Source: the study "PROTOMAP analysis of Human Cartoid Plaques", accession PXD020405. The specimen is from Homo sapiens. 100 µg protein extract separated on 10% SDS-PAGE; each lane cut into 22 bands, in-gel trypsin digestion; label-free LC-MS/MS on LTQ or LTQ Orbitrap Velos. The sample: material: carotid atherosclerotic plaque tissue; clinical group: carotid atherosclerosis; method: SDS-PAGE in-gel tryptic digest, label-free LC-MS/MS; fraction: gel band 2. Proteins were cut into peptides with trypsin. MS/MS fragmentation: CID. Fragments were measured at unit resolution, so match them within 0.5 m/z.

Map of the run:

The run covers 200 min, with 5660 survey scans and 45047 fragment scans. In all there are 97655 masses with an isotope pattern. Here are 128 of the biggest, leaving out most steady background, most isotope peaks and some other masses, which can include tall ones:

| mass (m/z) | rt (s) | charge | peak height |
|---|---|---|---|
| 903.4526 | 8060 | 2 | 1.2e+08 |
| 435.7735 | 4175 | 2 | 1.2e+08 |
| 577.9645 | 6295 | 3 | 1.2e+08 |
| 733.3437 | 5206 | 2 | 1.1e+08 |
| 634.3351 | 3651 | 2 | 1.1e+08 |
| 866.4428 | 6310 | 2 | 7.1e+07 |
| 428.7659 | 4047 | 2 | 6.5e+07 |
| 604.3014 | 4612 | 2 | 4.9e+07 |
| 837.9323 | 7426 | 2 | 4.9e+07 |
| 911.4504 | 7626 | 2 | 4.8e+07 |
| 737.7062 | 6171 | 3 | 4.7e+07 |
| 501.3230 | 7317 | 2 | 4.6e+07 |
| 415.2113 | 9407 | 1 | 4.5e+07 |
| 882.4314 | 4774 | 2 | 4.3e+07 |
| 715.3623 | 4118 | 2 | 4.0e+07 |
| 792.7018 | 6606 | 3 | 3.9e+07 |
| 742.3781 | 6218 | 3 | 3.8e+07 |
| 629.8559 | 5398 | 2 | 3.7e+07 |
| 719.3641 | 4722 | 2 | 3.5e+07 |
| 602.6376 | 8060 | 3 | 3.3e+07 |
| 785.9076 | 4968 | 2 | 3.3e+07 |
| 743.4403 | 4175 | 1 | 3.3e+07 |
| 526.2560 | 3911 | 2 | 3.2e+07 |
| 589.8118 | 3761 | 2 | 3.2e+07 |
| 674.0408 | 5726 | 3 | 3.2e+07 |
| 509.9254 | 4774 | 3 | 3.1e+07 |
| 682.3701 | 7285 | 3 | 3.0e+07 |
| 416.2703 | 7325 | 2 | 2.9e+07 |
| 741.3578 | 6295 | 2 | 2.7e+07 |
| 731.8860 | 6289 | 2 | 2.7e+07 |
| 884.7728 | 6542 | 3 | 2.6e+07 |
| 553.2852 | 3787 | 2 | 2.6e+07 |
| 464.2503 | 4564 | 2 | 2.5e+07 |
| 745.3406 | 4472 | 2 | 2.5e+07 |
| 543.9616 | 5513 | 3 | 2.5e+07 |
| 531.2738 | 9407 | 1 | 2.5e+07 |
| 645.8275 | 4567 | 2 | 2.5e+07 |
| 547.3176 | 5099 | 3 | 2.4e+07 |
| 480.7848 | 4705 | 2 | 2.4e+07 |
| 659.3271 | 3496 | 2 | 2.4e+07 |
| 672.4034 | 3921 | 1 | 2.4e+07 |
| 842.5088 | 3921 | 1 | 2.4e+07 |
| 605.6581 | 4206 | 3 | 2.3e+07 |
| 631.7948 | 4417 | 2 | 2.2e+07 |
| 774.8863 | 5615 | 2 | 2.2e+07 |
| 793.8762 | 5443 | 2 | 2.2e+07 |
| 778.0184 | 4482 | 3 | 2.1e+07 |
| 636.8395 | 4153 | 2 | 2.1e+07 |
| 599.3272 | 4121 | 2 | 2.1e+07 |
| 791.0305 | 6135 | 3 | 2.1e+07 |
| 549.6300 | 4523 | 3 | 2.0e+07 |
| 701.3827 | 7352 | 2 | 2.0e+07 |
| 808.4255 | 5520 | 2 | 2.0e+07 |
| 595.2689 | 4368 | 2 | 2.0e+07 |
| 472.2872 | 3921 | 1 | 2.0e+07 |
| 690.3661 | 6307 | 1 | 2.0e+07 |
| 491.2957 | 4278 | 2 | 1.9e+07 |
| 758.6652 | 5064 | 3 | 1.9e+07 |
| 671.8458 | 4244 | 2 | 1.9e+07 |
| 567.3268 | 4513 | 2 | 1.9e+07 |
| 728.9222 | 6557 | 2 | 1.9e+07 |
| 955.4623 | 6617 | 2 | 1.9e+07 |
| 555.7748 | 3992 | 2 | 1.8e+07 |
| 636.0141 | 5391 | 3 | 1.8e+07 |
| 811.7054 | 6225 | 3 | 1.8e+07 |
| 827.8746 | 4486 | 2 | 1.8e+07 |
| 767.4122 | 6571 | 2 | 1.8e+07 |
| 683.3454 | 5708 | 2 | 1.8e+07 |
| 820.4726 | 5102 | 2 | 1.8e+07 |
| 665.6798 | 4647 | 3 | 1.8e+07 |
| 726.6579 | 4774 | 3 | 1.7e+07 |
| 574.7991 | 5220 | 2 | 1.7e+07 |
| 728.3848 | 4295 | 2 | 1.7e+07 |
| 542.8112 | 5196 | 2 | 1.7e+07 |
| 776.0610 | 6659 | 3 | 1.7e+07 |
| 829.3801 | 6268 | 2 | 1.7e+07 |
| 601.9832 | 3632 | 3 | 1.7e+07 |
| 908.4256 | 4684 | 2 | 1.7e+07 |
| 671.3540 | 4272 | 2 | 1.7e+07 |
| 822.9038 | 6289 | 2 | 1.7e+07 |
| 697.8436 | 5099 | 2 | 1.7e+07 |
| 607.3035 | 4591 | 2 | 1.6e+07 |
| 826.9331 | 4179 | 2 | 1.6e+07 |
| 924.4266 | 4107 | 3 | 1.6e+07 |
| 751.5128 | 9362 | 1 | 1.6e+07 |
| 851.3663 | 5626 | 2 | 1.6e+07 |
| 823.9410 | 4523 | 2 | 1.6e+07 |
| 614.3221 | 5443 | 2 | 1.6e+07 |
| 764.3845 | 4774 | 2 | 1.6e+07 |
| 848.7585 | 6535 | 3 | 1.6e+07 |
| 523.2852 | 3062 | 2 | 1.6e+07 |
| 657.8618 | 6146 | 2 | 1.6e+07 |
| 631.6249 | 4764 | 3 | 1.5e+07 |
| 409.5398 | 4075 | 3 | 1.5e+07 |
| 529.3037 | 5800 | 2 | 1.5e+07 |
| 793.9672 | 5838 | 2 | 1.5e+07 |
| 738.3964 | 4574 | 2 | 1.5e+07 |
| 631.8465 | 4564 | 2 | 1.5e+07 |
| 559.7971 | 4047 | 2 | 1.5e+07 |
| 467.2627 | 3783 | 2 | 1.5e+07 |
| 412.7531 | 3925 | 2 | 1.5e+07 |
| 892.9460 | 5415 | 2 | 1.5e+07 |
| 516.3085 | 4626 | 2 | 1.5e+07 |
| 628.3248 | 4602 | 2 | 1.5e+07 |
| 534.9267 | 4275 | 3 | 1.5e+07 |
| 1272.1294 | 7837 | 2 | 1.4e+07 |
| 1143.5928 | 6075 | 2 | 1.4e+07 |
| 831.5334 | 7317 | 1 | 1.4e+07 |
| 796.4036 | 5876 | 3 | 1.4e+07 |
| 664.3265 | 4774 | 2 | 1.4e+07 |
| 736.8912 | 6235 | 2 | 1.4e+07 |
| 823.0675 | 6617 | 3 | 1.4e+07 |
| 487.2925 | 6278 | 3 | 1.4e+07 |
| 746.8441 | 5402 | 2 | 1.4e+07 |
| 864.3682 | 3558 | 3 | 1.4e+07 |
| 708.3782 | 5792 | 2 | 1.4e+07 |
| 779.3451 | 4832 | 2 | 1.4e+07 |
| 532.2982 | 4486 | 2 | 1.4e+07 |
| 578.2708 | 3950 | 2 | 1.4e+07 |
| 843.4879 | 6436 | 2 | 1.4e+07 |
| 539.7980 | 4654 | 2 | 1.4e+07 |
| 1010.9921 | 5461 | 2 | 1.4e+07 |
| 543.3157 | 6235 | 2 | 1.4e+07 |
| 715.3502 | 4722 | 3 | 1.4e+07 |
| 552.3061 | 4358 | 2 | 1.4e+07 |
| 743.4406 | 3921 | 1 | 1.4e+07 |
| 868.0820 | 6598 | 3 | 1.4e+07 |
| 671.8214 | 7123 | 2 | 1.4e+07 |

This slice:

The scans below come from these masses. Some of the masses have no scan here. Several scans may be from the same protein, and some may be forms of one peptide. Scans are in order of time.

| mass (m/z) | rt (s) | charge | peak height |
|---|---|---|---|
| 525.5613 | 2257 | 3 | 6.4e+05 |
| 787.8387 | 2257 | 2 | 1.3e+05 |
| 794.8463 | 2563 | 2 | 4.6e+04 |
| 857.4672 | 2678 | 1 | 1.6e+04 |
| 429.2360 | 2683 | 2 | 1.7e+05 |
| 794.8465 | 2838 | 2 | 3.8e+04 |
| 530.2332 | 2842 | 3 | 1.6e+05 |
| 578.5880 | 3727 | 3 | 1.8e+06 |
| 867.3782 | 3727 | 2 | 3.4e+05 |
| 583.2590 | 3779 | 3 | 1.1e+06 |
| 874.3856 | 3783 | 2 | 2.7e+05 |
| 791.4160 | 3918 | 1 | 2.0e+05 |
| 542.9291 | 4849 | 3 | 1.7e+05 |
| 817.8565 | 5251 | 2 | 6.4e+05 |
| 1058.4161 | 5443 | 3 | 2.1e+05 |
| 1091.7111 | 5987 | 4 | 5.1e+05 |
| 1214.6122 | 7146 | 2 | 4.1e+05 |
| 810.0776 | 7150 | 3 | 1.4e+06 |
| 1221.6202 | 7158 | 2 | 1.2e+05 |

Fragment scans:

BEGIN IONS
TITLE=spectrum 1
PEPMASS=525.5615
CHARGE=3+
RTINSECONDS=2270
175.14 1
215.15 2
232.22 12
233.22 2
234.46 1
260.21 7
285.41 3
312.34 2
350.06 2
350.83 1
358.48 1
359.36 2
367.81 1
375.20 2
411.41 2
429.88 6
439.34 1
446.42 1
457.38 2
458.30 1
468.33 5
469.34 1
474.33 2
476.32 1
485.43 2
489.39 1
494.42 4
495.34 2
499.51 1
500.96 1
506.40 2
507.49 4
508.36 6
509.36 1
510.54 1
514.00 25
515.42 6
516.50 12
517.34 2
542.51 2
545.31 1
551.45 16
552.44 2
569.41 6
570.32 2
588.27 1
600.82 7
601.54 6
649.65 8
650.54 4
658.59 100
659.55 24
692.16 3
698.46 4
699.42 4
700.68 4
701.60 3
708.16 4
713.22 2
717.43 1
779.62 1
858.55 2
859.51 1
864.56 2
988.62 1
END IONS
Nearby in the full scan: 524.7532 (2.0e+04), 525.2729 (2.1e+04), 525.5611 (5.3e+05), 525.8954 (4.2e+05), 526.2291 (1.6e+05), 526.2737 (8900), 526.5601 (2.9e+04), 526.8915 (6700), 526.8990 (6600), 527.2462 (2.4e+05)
ID: C(cam)VDVNEC(cam)ETGVHR
Estimated confidence: 0.99
Not ruled out: none
Peak labels: 232.22 a2, 260.21 b2, 285.41 y5 2+, 312.34 y2, 375.20 b3, 429.88 y7 2+, 468.33 y4, 469.34 y4 13C, 494.42 y8 2+, 542.51 y9-H2O 2+, 551.45 y9 2+ or y5-H2O, 569.41 y5, 570.32 y5 13C, 600.82 y10 2+, 649.65 y11-H2O 2+, 658.59 y11 2+, 698.46 y6, 708.16 y12 2+

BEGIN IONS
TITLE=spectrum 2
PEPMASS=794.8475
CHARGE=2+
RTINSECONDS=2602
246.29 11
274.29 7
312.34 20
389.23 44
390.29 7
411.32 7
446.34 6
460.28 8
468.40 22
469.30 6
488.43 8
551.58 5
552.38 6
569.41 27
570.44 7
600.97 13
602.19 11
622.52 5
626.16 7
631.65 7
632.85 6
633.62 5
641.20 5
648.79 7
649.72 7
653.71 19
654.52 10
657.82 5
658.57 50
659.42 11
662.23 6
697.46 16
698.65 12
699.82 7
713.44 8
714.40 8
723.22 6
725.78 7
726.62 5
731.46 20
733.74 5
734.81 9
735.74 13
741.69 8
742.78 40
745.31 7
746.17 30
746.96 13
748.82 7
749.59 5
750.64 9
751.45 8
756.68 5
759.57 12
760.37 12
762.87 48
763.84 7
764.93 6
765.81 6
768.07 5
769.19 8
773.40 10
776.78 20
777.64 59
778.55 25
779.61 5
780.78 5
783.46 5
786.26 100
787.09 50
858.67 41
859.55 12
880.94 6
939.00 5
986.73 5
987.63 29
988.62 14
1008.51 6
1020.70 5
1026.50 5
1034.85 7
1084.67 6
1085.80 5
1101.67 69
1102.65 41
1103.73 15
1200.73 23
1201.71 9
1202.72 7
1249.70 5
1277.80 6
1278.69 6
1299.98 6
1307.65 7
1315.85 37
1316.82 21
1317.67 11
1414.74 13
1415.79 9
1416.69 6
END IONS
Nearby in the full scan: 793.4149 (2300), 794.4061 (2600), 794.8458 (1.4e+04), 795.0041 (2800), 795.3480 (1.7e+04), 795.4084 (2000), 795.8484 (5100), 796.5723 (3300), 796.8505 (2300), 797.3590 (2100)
Relative to scan 1, this peptide measures about 14.02 Da heavier. Shared peaks include that scan's y2, y4, y5, y10 2+ and y11 2+. Moved by the same mass: scan 1's b2 to 274.29, b3 to 389.23.
ID: C(pam)VDVNEC(cam)ETGVHR
Estimated confidence: 0.70
Not ruled out: anything else (prob. 0.30)
Peak labels: 246.29 a2, 274.29 b2, 312.34 y2, 389.23 b3, 390.29 b3 13C, 411.32 y3, 460.28 a4, 468.40 y4, 469.30 y4 13C, 488.43 b4, 569.41 y5, 570.44 y5 13C, 600.97 y10 2+, 658.57 y11 2+, 713.44 b6-H2O, 731.46 b6, 786.26 p-H2O 2+, 858.67 y7, 859.55 y7 13C, 987.63 y8, 988.62 y8 13C, 1084.67 y9-NH3, 1085.80 y9-NH3 13C, 1101.67 y9, 1102.65 y9 13C, 1200.73 y10, 1201.71 y10 13C, 1249.70 a11, 1277.80 b11, 1315.85 y11, 1316.82 y11 13C, 1414.74 b12 or y12

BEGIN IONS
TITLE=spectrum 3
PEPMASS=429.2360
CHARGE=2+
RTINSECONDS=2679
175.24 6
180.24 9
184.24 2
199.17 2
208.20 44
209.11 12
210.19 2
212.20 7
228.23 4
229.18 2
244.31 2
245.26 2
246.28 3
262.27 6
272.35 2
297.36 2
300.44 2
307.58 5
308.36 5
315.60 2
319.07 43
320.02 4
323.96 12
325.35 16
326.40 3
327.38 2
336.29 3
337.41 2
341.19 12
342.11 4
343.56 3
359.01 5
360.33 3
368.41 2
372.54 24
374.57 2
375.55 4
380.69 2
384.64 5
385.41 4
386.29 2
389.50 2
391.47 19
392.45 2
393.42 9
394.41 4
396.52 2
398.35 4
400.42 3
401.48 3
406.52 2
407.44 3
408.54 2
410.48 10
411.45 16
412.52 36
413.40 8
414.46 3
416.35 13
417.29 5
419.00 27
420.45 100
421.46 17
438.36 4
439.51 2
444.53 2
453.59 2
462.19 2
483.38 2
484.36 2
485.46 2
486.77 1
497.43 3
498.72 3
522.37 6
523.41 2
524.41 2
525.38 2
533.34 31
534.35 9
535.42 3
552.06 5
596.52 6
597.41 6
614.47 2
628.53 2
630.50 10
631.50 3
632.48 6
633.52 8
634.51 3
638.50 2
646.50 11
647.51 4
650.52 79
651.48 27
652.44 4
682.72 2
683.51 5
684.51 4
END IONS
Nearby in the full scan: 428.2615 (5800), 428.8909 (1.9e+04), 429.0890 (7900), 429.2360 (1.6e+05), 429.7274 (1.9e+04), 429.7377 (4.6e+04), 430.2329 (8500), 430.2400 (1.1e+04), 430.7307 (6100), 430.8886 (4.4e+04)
ID: NPLIC(pam)AR
Estimated confidence: 0.90
Not ruled out: none
Peak labels: 175.24 y1, 212.20 b2, 246.28 y2, 297.36 a3, 323.96 y5 2+, 325.35 b3, 372.54 y6 2+, 438.36 b4, 439.51 b4 13C, 533.34 y4, 534.35 y4 13C, 646.50 y5, 647.51 y5 13C, 683.51 b6

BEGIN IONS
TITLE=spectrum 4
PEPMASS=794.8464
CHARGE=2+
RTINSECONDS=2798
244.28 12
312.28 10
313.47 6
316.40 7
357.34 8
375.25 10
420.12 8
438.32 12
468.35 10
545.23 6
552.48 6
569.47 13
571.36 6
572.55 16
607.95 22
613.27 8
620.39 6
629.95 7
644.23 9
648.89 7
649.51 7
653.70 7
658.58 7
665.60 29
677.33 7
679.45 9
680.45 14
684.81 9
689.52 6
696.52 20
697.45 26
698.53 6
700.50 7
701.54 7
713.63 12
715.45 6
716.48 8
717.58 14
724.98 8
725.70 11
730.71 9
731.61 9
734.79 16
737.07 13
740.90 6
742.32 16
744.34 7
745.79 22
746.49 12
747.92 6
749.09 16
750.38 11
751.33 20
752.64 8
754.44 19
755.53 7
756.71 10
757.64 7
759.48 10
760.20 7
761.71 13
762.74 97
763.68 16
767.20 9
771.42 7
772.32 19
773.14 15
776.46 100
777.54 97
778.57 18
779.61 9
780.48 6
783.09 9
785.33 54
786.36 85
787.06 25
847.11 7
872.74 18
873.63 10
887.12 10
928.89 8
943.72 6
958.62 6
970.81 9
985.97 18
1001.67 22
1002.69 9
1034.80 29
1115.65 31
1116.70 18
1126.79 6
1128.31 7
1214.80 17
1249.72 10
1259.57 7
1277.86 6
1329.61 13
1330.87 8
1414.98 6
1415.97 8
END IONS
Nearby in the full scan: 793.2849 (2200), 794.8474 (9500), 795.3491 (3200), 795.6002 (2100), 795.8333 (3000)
Relative to scan 1, the neutral mass is about 14.02 Da heavier. Recurring here: that scan's b3, y2, y4 and y5. Shifted by that mass, divided by the ion's charge: scan 1's y10 2+ to 607.95, y11 2+ to 665.60.
ID: C(cam)VDVNEC(cam)E(me)TGVHR
Estimated confidence: 0.60
Not ruled out: C(cam)VDVNE(me)C(cam)ETGVHR (prob. 0.30)
These differ only in where the modification sits.
Peak labels for the first candidate: 312.28 y2, 357.34 b3-H2O, 375.25 b3, 468.35 y4, 552.48 y5-NH3, 569.47 y5, 571.36 b5-NH3, 607.95 y10 2+, 665.60 y11 2+, 689.52 a6, 700.50 b6-NH3, 717.58 b6, 872.74 y7, 873.63 y7 13C, 1001.67 y8, 1002.69 y8 13C, 1115.65 y9, 1116.70 y9 13C, 1214.80 y10, 1259.57 b11-H2O, 1277.86 b11, 1329.61 y11

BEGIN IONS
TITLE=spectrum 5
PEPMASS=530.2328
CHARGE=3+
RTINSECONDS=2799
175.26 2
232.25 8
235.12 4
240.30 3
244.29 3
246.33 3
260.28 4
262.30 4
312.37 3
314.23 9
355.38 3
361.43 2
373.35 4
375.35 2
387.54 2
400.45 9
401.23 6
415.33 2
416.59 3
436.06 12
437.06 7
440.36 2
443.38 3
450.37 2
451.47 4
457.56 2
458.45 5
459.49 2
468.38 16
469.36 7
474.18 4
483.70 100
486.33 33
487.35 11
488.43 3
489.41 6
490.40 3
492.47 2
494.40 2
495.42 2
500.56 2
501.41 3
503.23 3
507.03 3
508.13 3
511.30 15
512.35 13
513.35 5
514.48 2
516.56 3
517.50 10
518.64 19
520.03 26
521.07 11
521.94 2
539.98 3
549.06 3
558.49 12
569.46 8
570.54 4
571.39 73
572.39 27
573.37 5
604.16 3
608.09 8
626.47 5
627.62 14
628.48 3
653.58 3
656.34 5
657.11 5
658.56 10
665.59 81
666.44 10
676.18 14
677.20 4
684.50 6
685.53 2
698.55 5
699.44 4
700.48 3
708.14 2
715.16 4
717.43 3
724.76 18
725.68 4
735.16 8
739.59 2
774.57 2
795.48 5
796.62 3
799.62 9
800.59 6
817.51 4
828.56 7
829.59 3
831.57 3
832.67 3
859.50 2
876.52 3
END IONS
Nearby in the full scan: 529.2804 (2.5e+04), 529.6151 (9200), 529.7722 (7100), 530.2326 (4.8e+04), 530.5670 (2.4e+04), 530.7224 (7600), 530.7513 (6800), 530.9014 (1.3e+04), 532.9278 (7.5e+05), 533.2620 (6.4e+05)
Compared with scan 1, the neutral mass is about 14.01 Da heavier. Recurring here: scan 1's y4. Shifted by that mass, divided by the ion's charge: that scan's y10 2+ to 608.09, y11 2+ to 665.59.
ID: C(cam)VDVNEC(cam)E(me)TGVHR
Estimated confidence: 0.80
Not ruled out: C(cam)VDVNE(me)C(cam)ETGVHR (prob. 0.05)
These differ only in where the modification sits.
Peak labels for the first candidate: 232.25 a2 or y6-H2O 3+, 468.38 y4, 469.36 y4 13C, 474.18 b4, 558.49 y9 2+, 608.09 y10 2+, 665.59 y11 2+, 717.43 b6

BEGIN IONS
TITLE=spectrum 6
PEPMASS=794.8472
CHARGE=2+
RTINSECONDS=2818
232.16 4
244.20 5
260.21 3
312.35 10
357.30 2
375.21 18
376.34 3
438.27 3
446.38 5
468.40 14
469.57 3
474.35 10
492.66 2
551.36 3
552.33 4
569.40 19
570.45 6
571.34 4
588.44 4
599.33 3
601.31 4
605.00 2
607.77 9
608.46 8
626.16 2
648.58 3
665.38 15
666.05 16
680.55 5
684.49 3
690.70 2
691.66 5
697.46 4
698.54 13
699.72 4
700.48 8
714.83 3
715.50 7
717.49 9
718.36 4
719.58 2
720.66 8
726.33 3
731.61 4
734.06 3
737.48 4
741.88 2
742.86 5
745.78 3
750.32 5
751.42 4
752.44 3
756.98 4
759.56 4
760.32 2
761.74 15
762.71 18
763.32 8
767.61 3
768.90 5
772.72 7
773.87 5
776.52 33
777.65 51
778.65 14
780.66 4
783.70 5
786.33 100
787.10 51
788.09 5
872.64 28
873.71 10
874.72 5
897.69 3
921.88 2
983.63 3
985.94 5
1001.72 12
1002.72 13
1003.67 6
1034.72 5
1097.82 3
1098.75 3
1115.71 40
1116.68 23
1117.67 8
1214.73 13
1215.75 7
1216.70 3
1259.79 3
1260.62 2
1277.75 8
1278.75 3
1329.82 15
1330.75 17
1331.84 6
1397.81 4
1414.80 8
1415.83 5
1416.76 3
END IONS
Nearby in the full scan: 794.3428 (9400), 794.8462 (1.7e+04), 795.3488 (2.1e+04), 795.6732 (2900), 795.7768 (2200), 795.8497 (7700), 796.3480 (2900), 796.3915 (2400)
Compared with scan 1, this peptide measures about 14.02 Da heavier. Recurring here: that scan's b2, b3, y2, y4, y5 and y6. Shifted by that mass, divided by the ion's charge: that scan's y11 2+ to 665.38.
ID: C(cam)VDVNEC(pam)ETGVHR
Estimated confidence: 0.70
Not ruled out: anything else (prob. 0.30)
Peak labels: 260.21 b2, 312.35 y2, 357.30 b3-H2O, 375.21 b3, 376.34 b3 13C, 446.38 a4, 468.40 y4, 469.57 y4 13C, 474.35 b4, 569.40 y5, 588.44 b5, 665.38 y11 2+, 680.55 y6-H2O, 698.54 y6, 699.72 y6 13C, 700.48 b6-NH3, 717.49 b6, 718.36 b6 13C, 786.33 p-H2O 2+, 872.64 y7, 873.71 y7 13C, 983.63 y8-H2O, 1001.72 y8, 1002.72 b8-H2O, 1003.67 b8-H2O 13C, 1115.71 y9, 1116.68 y9 13C, 1214.73 y10, 1215.75 y10 13C, 1259.79 b11-H2O, 1277.75 b11, 1278.75 b11 13C, 1329.82 y11, 1397.81 b12-NH3, 1414.80 b12, 1415.83 b12 13C

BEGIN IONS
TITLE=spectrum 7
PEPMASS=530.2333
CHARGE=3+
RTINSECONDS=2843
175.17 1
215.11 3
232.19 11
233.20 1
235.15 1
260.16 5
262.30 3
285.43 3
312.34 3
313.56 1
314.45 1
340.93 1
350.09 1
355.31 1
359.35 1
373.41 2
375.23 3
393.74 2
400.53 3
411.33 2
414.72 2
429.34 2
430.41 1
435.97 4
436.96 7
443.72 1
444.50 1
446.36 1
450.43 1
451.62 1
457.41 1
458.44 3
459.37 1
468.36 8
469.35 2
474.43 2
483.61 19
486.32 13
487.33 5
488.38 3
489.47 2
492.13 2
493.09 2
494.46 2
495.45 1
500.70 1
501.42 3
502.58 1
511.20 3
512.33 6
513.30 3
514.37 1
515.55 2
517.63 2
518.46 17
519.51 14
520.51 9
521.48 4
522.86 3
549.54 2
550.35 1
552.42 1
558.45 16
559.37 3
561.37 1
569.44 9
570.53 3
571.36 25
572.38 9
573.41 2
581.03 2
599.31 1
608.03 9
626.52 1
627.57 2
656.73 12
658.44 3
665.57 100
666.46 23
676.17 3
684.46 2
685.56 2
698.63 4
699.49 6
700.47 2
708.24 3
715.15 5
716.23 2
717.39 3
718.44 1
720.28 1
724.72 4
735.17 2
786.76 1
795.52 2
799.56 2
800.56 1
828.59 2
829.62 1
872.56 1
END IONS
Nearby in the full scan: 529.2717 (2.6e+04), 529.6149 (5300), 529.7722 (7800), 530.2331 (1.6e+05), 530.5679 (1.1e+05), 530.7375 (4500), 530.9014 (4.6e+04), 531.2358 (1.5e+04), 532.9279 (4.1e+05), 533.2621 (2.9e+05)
Compared with scan 1, the neutral mass is about 14.02 Da heavier. The peaks in common include scan 1's b2, b3, y2, y4 and y5. Moved by the same mass, divided by the ion's charge: scan 1's y7 2+ to 436.96, y8 2+ to 501.42, y10 2+ to 608.03, y11 2+ to 665.57, y12 2+ to 715.15.
ID: C(cam)VDVNEC(pam)ETGVHR
Estimated confidence: 0.90
Not ruled out: none
Peak labels: 232.19 a2, 260.16 b2, 312.34 y2, 375.23 b3, 436.96 y7 2+, 468.36 y4, 469.35 y4 13C, 474.43 b4, 501.42 y8 2+, 558.45 y9 2+, 569.44 y5, 570.53 y5 13C, 571.36 b5-NH3, 572.38 b5-NH3 13C, 608.03 y10 2+, 665.57 y11 2+, 715.15 y12 2+, 717.39 b6, 718.44 b6 13C

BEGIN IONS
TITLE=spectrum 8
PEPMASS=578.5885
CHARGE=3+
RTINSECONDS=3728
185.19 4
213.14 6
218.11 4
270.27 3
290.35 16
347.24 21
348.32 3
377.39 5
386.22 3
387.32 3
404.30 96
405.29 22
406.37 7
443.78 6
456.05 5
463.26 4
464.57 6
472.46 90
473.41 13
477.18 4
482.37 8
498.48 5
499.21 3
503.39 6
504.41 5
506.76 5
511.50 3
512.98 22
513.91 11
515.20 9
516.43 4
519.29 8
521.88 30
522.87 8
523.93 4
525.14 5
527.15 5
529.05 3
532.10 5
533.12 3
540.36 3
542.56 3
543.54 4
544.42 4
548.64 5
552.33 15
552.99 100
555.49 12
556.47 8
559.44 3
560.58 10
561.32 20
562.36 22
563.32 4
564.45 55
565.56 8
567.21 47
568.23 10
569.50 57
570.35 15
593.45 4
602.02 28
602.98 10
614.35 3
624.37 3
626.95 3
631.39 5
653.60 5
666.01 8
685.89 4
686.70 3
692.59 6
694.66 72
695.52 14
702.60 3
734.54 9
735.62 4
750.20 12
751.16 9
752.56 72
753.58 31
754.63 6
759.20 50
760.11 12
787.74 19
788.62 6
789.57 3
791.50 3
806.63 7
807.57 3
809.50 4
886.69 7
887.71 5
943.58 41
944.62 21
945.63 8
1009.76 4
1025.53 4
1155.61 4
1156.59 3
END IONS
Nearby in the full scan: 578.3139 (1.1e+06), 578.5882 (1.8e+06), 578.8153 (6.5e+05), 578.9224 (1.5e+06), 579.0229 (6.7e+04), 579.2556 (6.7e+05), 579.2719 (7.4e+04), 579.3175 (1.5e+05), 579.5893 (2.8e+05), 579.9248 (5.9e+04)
ID: C(cam)GEGQVC(cam)HNLPGSYR
Estimated confidence: 0.99
Not ruled out: none
Peak labels: 218.11 b2, 290.35 y5 2+, 347.24 b3, 386.22 b4-H2O, 472.46 y8 2+, 482.37 y4, 512.98 b9-H2O 2+, 515.20 b5-NH3, 521.88 b9 2+, 552.33 y9 2+, 561.32 y5-H2O, 562.36 y5-NH3, 563.32 y5-NH3 13C, 569.50 b10-H2O 2+, 602.02 y10 2+, 614.35 b6-NH3, 626.95 b11 2+, 631.39 b6, 666.01 y11 2+, 692.59 y6, 694.66 y12 2+, 759.20 y13 2+, 787.74 y14 2+, 791.50 b7, 806.63 y7, 807.57 y7 13C, 943.58 y8, 944.62 y8 13C, 1155.61 b10, 1156.59 b10 13C

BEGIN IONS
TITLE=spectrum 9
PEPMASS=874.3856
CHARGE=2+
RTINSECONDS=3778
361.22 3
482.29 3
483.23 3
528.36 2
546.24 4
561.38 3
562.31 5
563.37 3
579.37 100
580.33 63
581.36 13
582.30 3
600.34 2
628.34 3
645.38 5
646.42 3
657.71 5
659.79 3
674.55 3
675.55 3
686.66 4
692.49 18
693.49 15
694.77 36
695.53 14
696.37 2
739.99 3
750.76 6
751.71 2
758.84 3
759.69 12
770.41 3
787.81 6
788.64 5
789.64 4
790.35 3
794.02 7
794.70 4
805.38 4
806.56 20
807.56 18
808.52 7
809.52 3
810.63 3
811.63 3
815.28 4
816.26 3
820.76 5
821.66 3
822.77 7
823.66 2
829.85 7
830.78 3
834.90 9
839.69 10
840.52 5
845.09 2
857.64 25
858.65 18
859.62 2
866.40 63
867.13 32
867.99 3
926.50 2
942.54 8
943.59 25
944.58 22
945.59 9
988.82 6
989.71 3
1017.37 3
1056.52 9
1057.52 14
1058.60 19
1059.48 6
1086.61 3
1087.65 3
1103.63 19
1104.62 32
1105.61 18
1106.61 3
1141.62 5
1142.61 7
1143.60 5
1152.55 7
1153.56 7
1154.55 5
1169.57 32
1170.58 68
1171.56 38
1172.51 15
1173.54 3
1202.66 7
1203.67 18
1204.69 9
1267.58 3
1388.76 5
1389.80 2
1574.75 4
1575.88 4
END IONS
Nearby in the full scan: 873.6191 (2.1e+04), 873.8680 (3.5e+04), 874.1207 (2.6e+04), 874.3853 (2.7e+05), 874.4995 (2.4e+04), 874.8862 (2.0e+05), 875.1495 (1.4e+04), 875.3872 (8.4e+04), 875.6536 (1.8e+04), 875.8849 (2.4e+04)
Against scan 8, this peptide measures about 14.01 Da heavier. Shared peaks include scan 8's y4, y6, y7, y8 and y12 2+. Moved by the same mass: that scan's b3 to 361.22, b6 to 645.38, b7 to 805.38, b10 to 1169.57.
ID: C(pam)GEGQVC(cam)HNLPGSYR
Estimated confidence: 0.70
Not ruled out: anything else (prob. 0.30)
Peak labels: 361.22 b3, 482.29 y4, 528.36 b5-H2O, 546.24 b5, 561.38 y5-H2O, 579.37 y5, 628.34 b6-NH3, 645.38 b6, 674.55 y6-H2O, 692.49 y6, 694.77 y12 2+, 805.38 b7, 806.56 y7, 926.50 y8-NH3, 942.54 b8, 943.59 y8, 1056.52 b9, 1086.61 y9-NH3, 1103.63 y9, 1141.62 a10, 1152.55 b10-NH3, 1169.57 b10, 1202.66 y10

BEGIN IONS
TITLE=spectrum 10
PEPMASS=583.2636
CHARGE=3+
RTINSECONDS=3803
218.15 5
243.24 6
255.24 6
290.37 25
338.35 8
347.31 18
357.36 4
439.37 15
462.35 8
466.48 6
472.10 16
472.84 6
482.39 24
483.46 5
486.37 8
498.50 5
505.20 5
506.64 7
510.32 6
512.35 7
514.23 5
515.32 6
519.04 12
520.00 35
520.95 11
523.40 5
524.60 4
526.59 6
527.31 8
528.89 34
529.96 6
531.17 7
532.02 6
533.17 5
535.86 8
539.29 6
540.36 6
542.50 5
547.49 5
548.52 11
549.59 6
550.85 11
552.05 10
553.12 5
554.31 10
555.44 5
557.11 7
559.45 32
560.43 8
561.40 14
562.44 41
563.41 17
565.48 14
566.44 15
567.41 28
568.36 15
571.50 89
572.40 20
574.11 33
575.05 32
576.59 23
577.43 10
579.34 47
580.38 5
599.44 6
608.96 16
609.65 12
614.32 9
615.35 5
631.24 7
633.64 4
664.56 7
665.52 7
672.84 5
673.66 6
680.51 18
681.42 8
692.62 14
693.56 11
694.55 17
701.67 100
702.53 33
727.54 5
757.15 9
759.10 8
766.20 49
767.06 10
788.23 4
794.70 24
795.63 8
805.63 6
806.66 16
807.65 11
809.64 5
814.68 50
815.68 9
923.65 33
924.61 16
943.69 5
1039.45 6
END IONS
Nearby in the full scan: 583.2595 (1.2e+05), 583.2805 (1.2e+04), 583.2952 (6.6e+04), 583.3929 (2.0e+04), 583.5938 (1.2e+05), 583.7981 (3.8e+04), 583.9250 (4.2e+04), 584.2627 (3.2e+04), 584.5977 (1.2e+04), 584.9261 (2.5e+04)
Against scan 8, the neutral mass is about 14.03 Da heavier. Recurring here: scan 8's b2, b3, b6, y4, y5 2+, y7 and y8. Shifted by that mass, divided by the ion's charge: scan 8's b9 2+ to 528.89, y9 2+ to 559.45, y10 2+ to 608.96, y12 2+ to 701.67, y13 2+ to 766.20.
ID: C(cam)GEGQVC(pam)HNLPGSYR
Estimated confidence: 0.75
Not ruled out: anything else (prob. 0.25)
Peak labels: 218.15 b2, 290.37 y5 2+, 338.35 y2, 347.31 b3, 472.10 b8 2+, 482.39 y4, 483.46 y4 13C, 515.32 b5-NH3, 520.00 b9-H2O 2+, 528.89 b9 2+, 559.45 y9 2+, 561.40 y5-H2O, 576.59 b10-H2O 2+, 579.34 y5, 580.38 y5 13C, 608.96 y10 2+, 614.32 b6-NH3, 631.24 b6, 692.62 y6 or y12-H2O 2+, 701.67 y12 2+, 757.15 y13-H2O 2+, 766.20 y13 2+, 794.70 y14 2+, 806.66 y7, 807.65 y7 13C, 943.69 y8

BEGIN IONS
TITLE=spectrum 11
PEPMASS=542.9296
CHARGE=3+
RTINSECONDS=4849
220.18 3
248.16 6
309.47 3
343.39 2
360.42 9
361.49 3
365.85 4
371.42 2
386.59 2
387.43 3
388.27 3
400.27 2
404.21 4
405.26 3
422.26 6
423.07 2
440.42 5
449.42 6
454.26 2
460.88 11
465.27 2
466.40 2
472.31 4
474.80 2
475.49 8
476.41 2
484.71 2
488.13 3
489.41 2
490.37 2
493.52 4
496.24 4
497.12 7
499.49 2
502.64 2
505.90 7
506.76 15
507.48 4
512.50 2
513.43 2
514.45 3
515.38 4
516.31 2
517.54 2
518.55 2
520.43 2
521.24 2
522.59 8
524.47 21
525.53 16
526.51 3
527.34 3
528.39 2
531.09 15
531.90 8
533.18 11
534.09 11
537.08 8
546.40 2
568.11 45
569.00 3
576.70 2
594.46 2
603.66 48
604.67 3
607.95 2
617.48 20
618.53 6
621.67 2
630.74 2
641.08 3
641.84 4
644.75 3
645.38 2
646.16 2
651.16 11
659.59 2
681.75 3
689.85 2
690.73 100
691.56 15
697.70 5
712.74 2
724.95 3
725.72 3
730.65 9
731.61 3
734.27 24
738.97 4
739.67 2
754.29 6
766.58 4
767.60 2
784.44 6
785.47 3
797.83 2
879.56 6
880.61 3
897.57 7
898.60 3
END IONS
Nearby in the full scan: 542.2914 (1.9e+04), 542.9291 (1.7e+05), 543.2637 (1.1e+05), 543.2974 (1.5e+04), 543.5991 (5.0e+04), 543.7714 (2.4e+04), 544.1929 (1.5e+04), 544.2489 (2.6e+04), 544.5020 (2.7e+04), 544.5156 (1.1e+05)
ID: C(cam)SC(pam)ASGFLLAADGKR
Estimated confidence: 0.90
Not ruled out: none
Peak labels: 248.16 b2, 360.42 y3, 361.49 y3 13C, 422.26 b3, 423.07 b3 13C, 460.88 y13 3+, 475.49 y4, 476.41 y4 13C, 524.47 y10 2+, 546.40 y5, 568.11 y11 2+, 603.66 y12 2+, 617.48 y6, 618.53 y6 13C, 690.73 y13 2+, 730.65 y7, 731.61 y7 13C, 734.27 y14 2+, 784.44 b7, 785.47 b7 13C, 897.57 b8, 898.60 b8 13C

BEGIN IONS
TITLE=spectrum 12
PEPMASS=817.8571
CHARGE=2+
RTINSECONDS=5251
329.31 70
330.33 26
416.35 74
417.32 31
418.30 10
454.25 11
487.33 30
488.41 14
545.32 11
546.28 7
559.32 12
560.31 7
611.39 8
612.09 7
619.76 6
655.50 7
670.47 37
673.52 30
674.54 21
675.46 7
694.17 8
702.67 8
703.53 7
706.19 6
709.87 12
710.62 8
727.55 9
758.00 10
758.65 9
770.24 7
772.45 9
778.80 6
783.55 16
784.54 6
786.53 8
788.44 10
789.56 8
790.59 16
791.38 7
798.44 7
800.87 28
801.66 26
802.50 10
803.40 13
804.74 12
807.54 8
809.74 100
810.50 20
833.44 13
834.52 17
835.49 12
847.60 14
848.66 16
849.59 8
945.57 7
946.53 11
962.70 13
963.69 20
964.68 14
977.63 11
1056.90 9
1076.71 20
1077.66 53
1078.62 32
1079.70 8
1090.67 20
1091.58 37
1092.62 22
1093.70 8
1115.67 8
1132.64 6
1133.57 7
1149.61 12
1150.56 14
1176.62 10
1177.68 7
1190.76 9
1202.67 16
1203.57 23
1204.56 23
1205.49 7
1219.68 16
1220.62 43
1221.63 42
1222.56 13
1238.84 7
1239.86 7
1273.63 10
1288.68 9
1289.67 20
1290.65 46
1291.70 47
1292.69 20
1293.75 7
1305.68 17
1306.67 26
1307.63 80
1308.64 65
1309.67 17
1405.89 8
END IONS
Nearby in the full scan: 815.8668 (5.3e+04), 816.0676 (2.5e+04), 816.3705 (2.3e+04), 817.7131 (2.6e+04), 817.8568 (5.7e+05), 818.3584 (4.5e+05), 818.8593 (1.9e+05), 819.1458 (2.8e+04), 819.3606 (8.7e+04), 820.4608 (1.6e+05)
ID: unassigned

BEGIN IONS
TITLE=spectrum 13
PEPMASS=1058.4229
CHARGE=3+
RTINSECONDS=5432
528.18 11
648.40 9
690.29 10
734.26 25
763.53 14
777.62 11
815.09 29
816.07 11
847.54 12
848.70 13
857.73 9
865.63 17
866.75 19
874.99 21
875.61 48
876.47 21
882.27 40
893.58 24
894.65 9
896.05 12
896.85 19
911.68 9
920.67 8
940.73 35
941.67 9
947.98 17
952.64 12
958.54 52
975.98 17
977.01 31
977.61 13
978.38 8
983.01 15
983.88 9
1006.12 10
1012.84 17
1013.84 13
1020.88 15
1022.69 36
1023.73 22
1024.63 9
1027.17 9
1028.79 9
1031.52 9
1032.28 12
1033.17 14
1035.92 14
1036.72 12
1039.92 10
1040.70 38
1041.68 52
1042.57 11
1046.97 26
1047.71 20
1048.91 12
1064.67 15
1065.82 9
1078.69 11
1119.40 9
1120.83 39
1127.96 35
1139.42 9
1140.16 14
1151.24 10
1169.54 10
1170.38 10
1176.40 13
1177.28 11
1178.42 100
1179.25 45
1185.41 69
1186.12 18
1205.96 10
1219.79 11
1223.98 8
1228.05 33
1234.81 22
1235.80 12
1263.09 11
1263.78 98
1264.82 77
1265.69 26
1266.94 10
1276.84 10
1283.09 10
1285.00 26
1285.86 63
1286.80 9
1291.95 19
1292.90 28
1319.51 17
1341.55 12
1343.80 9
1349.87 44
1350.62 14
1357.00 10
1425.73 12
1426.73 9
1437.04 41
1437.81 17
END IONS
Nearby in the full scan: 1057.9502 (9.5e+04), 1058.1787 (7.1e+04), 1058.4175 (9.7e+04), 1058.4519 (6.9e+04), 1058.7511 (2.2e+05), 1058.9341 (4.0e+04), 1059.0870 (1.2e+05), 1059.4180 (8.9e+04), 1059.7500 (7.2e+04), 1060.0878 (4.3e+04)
ID: DGEC(cam)EDVDEC(cam)AMGTHTC(pam)QPGFLC(cam)QNTK
Estimated confidence: 0.35
Not ruled out: anything else (prob. 0.65)
Peak labels: 763.53 y6, 882.27 y15 2+, 1064.67 y9, 1065.82 y9 13C, 1127.96 y19 2+, 1185.41 y20 2+, 1205.96 b21 2+, 1234.81 y21 2+, 1291.95 y22 2+, 1437.04 y24 2+

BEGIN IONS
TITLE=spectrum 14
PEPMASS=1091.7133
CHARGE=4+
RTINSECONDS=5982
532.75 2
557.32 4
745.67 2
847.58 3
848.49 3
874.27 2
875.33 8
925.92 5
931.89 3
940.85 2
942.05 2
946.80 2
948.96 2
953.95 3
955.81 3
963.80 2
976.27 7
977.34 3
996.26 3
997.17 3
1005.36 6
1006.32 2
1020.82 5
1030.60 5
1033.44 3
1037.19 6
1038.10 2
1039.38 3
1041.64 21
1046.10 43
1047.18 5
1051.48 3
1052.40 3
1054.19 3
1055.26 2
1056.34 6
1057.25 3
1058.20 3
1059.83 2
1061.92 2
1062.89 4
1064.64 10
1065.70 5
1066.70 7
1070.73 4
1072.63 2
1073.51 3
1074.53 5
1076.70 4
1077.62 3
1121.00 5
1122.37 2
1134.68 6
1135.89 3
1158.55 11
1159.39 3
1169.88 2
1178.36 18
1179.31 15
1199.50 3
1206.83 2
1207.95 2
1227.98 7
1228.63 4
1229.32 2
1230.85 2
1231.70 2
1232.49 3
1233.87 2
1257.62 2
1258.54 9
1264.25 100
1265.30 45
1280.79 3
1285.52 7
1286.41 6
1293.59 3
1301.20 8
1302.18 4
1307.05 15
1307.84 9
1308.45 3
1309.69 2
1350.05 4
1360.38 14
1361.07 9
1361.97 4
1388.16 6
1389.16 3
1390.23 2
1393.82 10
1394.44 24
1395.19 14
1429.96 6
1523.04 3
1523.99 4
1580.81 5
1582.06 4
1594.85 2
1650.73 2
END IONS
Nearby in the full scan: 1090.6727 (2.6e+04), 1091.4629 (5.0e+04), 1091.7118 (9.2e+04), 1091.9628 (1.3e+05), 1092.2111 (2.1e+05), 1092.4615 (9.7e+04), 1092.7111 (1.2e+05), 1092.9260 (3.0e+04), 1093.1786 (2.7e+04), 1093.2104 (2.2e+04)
ID: ALTC(cam)EPGYALKDGEC(cam)EDVDEC(cam)AMGTHTC(cam)Q(deam)PGFLC(cam)QNTK
Estimated confidence: 0.70
Not ruled out: ALTC(cam)EPGYALKDGEC(cam)EDVDEC(cam)AMGTHTC(cam)QPGFLC(cam)QN(deam)TK (prob. 0.15); ALTC(cam)EPGYALKDGEC(cam)EDVDEC(cam)AMGTHTC(cam)QPGFLC(cam)Q(deam)NTK (prob. 0.05)
These differ only in where the modification sits.
Peak labels for the first candidate: 1064.64 y9, 1065.70 y9 13C, 1158.55 y30 3+, 1178.36 y20 2+, 1264.25 y33 3+, 1307.05 y34 3+, 1360.38 y35 3+

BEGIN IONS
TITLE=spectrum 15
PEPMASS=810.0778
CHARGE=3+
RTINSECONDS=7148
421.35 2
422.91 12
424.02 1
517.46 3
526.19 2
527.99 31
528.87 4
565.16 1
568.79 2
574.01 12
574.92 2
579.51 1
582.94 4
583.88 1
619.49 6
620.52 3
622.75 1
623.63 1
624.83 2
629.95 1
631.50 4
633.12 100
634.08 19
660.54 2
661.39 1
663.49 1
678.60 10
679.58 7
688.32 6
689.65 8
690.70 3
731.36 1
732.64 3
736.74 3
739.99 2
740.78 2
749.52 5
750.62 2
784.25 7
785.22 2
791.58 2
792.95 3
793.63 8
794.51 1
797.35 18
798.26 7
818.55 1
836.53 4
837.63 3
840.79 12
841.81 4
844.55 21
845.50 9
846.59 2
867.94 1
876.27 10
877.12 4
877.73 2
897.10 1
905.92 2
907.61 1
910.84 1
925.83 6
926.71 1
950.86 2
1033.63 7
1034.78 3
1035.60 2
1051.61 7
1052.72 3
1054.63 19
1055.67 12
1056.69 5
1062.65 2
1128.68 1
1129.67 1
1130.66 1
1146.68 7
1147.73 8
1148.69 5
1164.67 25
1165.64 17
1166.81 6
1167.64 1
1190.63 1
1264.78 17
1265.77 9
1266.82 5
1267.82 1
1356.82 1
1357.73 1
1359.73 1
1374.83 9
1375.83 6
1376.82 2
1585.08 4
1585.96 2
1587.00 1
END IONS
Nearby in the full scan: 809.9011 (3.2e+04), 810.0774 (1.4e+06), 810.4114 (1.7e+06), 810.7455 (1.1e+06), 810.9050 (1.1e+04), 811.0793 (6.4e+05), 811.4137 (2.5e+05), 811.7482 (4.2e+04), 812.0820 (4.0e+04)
ID: SEFSQVASNTIPLPLPQPNTC(cam)K
Estimated confidence: 0.99
Not ruled out: none
Peak labels: 422.91 y7 2+, 527.99 y9 2+, 574.01 b11-H2O 2+, 582.94 b11 2+, 619.49 y5, 620.52 y5 13C, 631.50 b12 2+, 633.12 y11 2+, 689.65 y12 2+, 736.74 b14 2+, 749.52 b7, 750.62 b7 13C, 792.95 b15 2+, 797.35 y14 2+, 836.53 b8, 837.63 b8 13C, 840.79 y15 2+, 844.55 y7, 845.50 y7 13C, 876.27 y16 2+, 925.83 y17 2+, 1051.61 b10, 1054.63 y9, 1055.67 y9 13C, 1146.68 b11-H2O, 1164.67 b11, 1165.64 b11 13C, 1264.78 y11, 1265.77 y11 13C, 1374.83 b13, 1375.83 b13 13C, 1585.08 b15, 1585.96 b15 13C

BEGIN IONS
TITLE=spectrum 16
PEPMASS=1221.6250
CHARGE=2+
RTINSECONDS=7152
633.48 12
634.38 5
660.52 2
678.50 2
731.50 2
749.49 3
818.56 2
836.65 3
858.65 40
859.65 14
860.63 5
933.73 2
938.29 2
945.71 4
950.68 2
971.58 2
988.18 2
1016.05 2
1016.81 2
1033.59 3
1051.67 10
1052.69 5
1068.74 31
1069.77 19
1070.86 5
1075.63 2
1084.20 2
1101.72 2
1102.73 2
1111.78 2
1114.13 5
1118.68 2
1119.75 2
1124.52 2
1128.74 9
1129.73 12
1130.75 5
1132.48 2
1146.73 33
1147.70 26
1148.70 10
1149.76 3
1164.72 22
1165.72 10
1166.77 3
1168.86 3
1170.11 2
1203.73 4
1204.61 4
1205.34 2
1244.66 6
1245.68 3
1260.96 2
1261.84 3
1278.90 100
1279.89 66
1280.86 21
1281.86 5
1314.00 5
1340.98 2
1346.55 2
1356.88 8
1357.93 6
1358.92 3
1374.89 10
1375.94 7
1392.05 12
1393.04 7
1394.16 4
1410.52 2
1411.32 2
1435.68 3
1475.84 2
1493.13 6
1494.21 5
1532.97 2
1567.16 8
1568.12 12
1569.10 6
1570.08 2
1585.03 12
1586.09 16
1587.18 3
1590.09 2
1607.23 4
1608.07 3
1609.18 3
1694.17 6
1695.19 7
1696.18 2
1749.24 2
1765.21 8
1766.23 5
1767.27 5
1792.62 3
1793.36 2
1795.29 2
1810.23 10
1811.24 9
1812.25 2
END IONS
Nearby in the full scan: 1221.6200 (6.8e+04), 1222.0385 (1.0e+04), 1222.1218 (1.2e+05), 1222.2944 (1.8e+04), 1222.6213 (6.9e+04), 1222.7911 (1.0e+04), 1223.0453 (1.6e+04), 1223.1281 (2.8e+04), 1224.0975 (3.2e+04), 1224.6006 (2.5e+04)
Compared with scan 15, the neutral mass is about 14.02 Da heavier. Shared peaks include scan 15's b7, b8, b10, b11, b13 and b15. Shifted by that mass: that scan's y5 to 633.48, y7 to 858.65, y9 to 1068.74, y11 to 1278.90.
ID: SEFSQVASNTIPLPLPQPNTC(pam)K
Estimated confidence: 0.70
Not ruled out: anything else (prob. 0.30)
Peak labels: 633.48 y5, 634.38 y5 13C, 660.52 b6-H2O, 678.50 b6, 749.49 b7, 818.56 b8-H2O, 836.65 b8, 858.65 y7, 859.65 y7 13C, 933.73 b9-NH3, 1033.59 b10-H2O, 1051.67 b10, 1052.69 b10 13C, 1068.74 y9, 1069.77 y9 13C, 1146.73 b11-H2O, 1164.72 b11, 1165.72 b11 13C, 1278.90 y11, 1279.89 y11 13C, 1356.88 b13-H2O, 1374.89 b13, 1375.94 b13 13C, 1392.05 y12, 1393.04 y12 13C, 1493.13 y13, 1494.21 y13 13C, 1568.12 b15-NH3, 1569.10 b15-NH3 13C, 1585.03 b15, 1694.17 y15, 1695.19 y15 13C, 1765.21 y16, 1766.23 y16 13C, 1810.23 b17, 1811.24 b17 13C

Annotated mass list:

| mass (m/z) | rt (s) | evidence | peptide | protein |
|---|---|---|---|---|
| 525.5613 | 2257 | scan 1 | C(cam)VDVNEC(cam)ETGVHR | FBLN2 |
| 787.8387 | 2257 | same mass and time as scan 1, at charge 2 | C(cam)VDVNEC(cam)ETGVHR | FBLN2 |
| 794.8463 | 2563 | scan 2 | C(pam)VDVNEC(cam)ETGVHR (uncertain) | FBLN2, if the peptide is right |
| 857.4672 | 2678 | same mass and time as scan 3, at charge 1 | NPLIC(pam)AR | FBLN2 |
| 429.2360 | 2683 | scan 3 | NPLIC(pam)AR | FBLN2 |
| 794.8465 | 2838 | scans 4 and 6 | C(cam)VDVNEC(pam)ETGVHR (uncertain) | FBLN2, if the peptide is right |
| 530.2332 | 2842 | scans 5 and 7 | C(cam)VDVNEC(pam)ETGVHR | FBLN2 |
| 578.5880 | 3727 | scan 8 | C(cam)GEGQVC(cam)HNLPGSYR | FBLN2 |
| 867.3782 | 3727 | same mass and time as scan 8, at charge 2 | C(cam)GEGQVC(cam)HNLPGSYR | FBLN2 |
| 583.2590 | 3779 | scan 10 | C(cam)GEGQVC(pam)HNLPGSYR (uncertain) | FBLN2, if the peptide is right |
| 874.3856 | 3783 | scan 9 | C(pam)GEGQVC(cam)HNLPGSYR (uncertain) | FBLN2, if the peptide is right |
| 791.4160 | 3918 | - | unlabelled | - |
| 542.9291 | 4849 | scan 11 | C(cam)SC(pam)ASGFLLAADGKR | FBLN2 |
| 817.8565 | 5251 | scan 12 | unlabelled | - |
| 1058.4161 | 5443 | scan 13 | DGEC(cam)EDVDEC(cam)AMGTHTC(pam)QPGFLC(cam)QNTK (only a guess) | FBLN2, if the peptide is right |
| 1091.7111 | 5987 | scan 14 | ALTC(cam)EPGYALKDGEC(cam)EDVDEC(cam)AMGTHTC(cam)Q(deam)PGFLC(cam)QNTK (site uncertain) | FBLN2 |
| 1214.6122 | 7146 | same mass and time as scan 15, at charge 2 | SEFSQVASNTIPLPLPQPNTC(cam)K | FBLN2 |
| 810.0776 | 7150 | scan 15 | SEFSQVASNTIPLPLPQPNTC(cam)K | FBLN2 |
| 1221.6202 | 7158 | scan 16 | SEFSQVASNTIPLPLPQPNTC(pam)K (uncertain) | FBLN2, if the peptide is right |

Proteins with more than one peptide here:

- Scans 1, 3, 4, 5, 7, 8, 11, 14 and 15: 6 peptides of Fibulin-2 (FBLN2, P98095). These scans cover residues 663-684, 748-785, 839-845, 856-883 and 926-940 of its 1184 residues. Scans 2, 6, 9, 10, 13 and 16 may belong here too.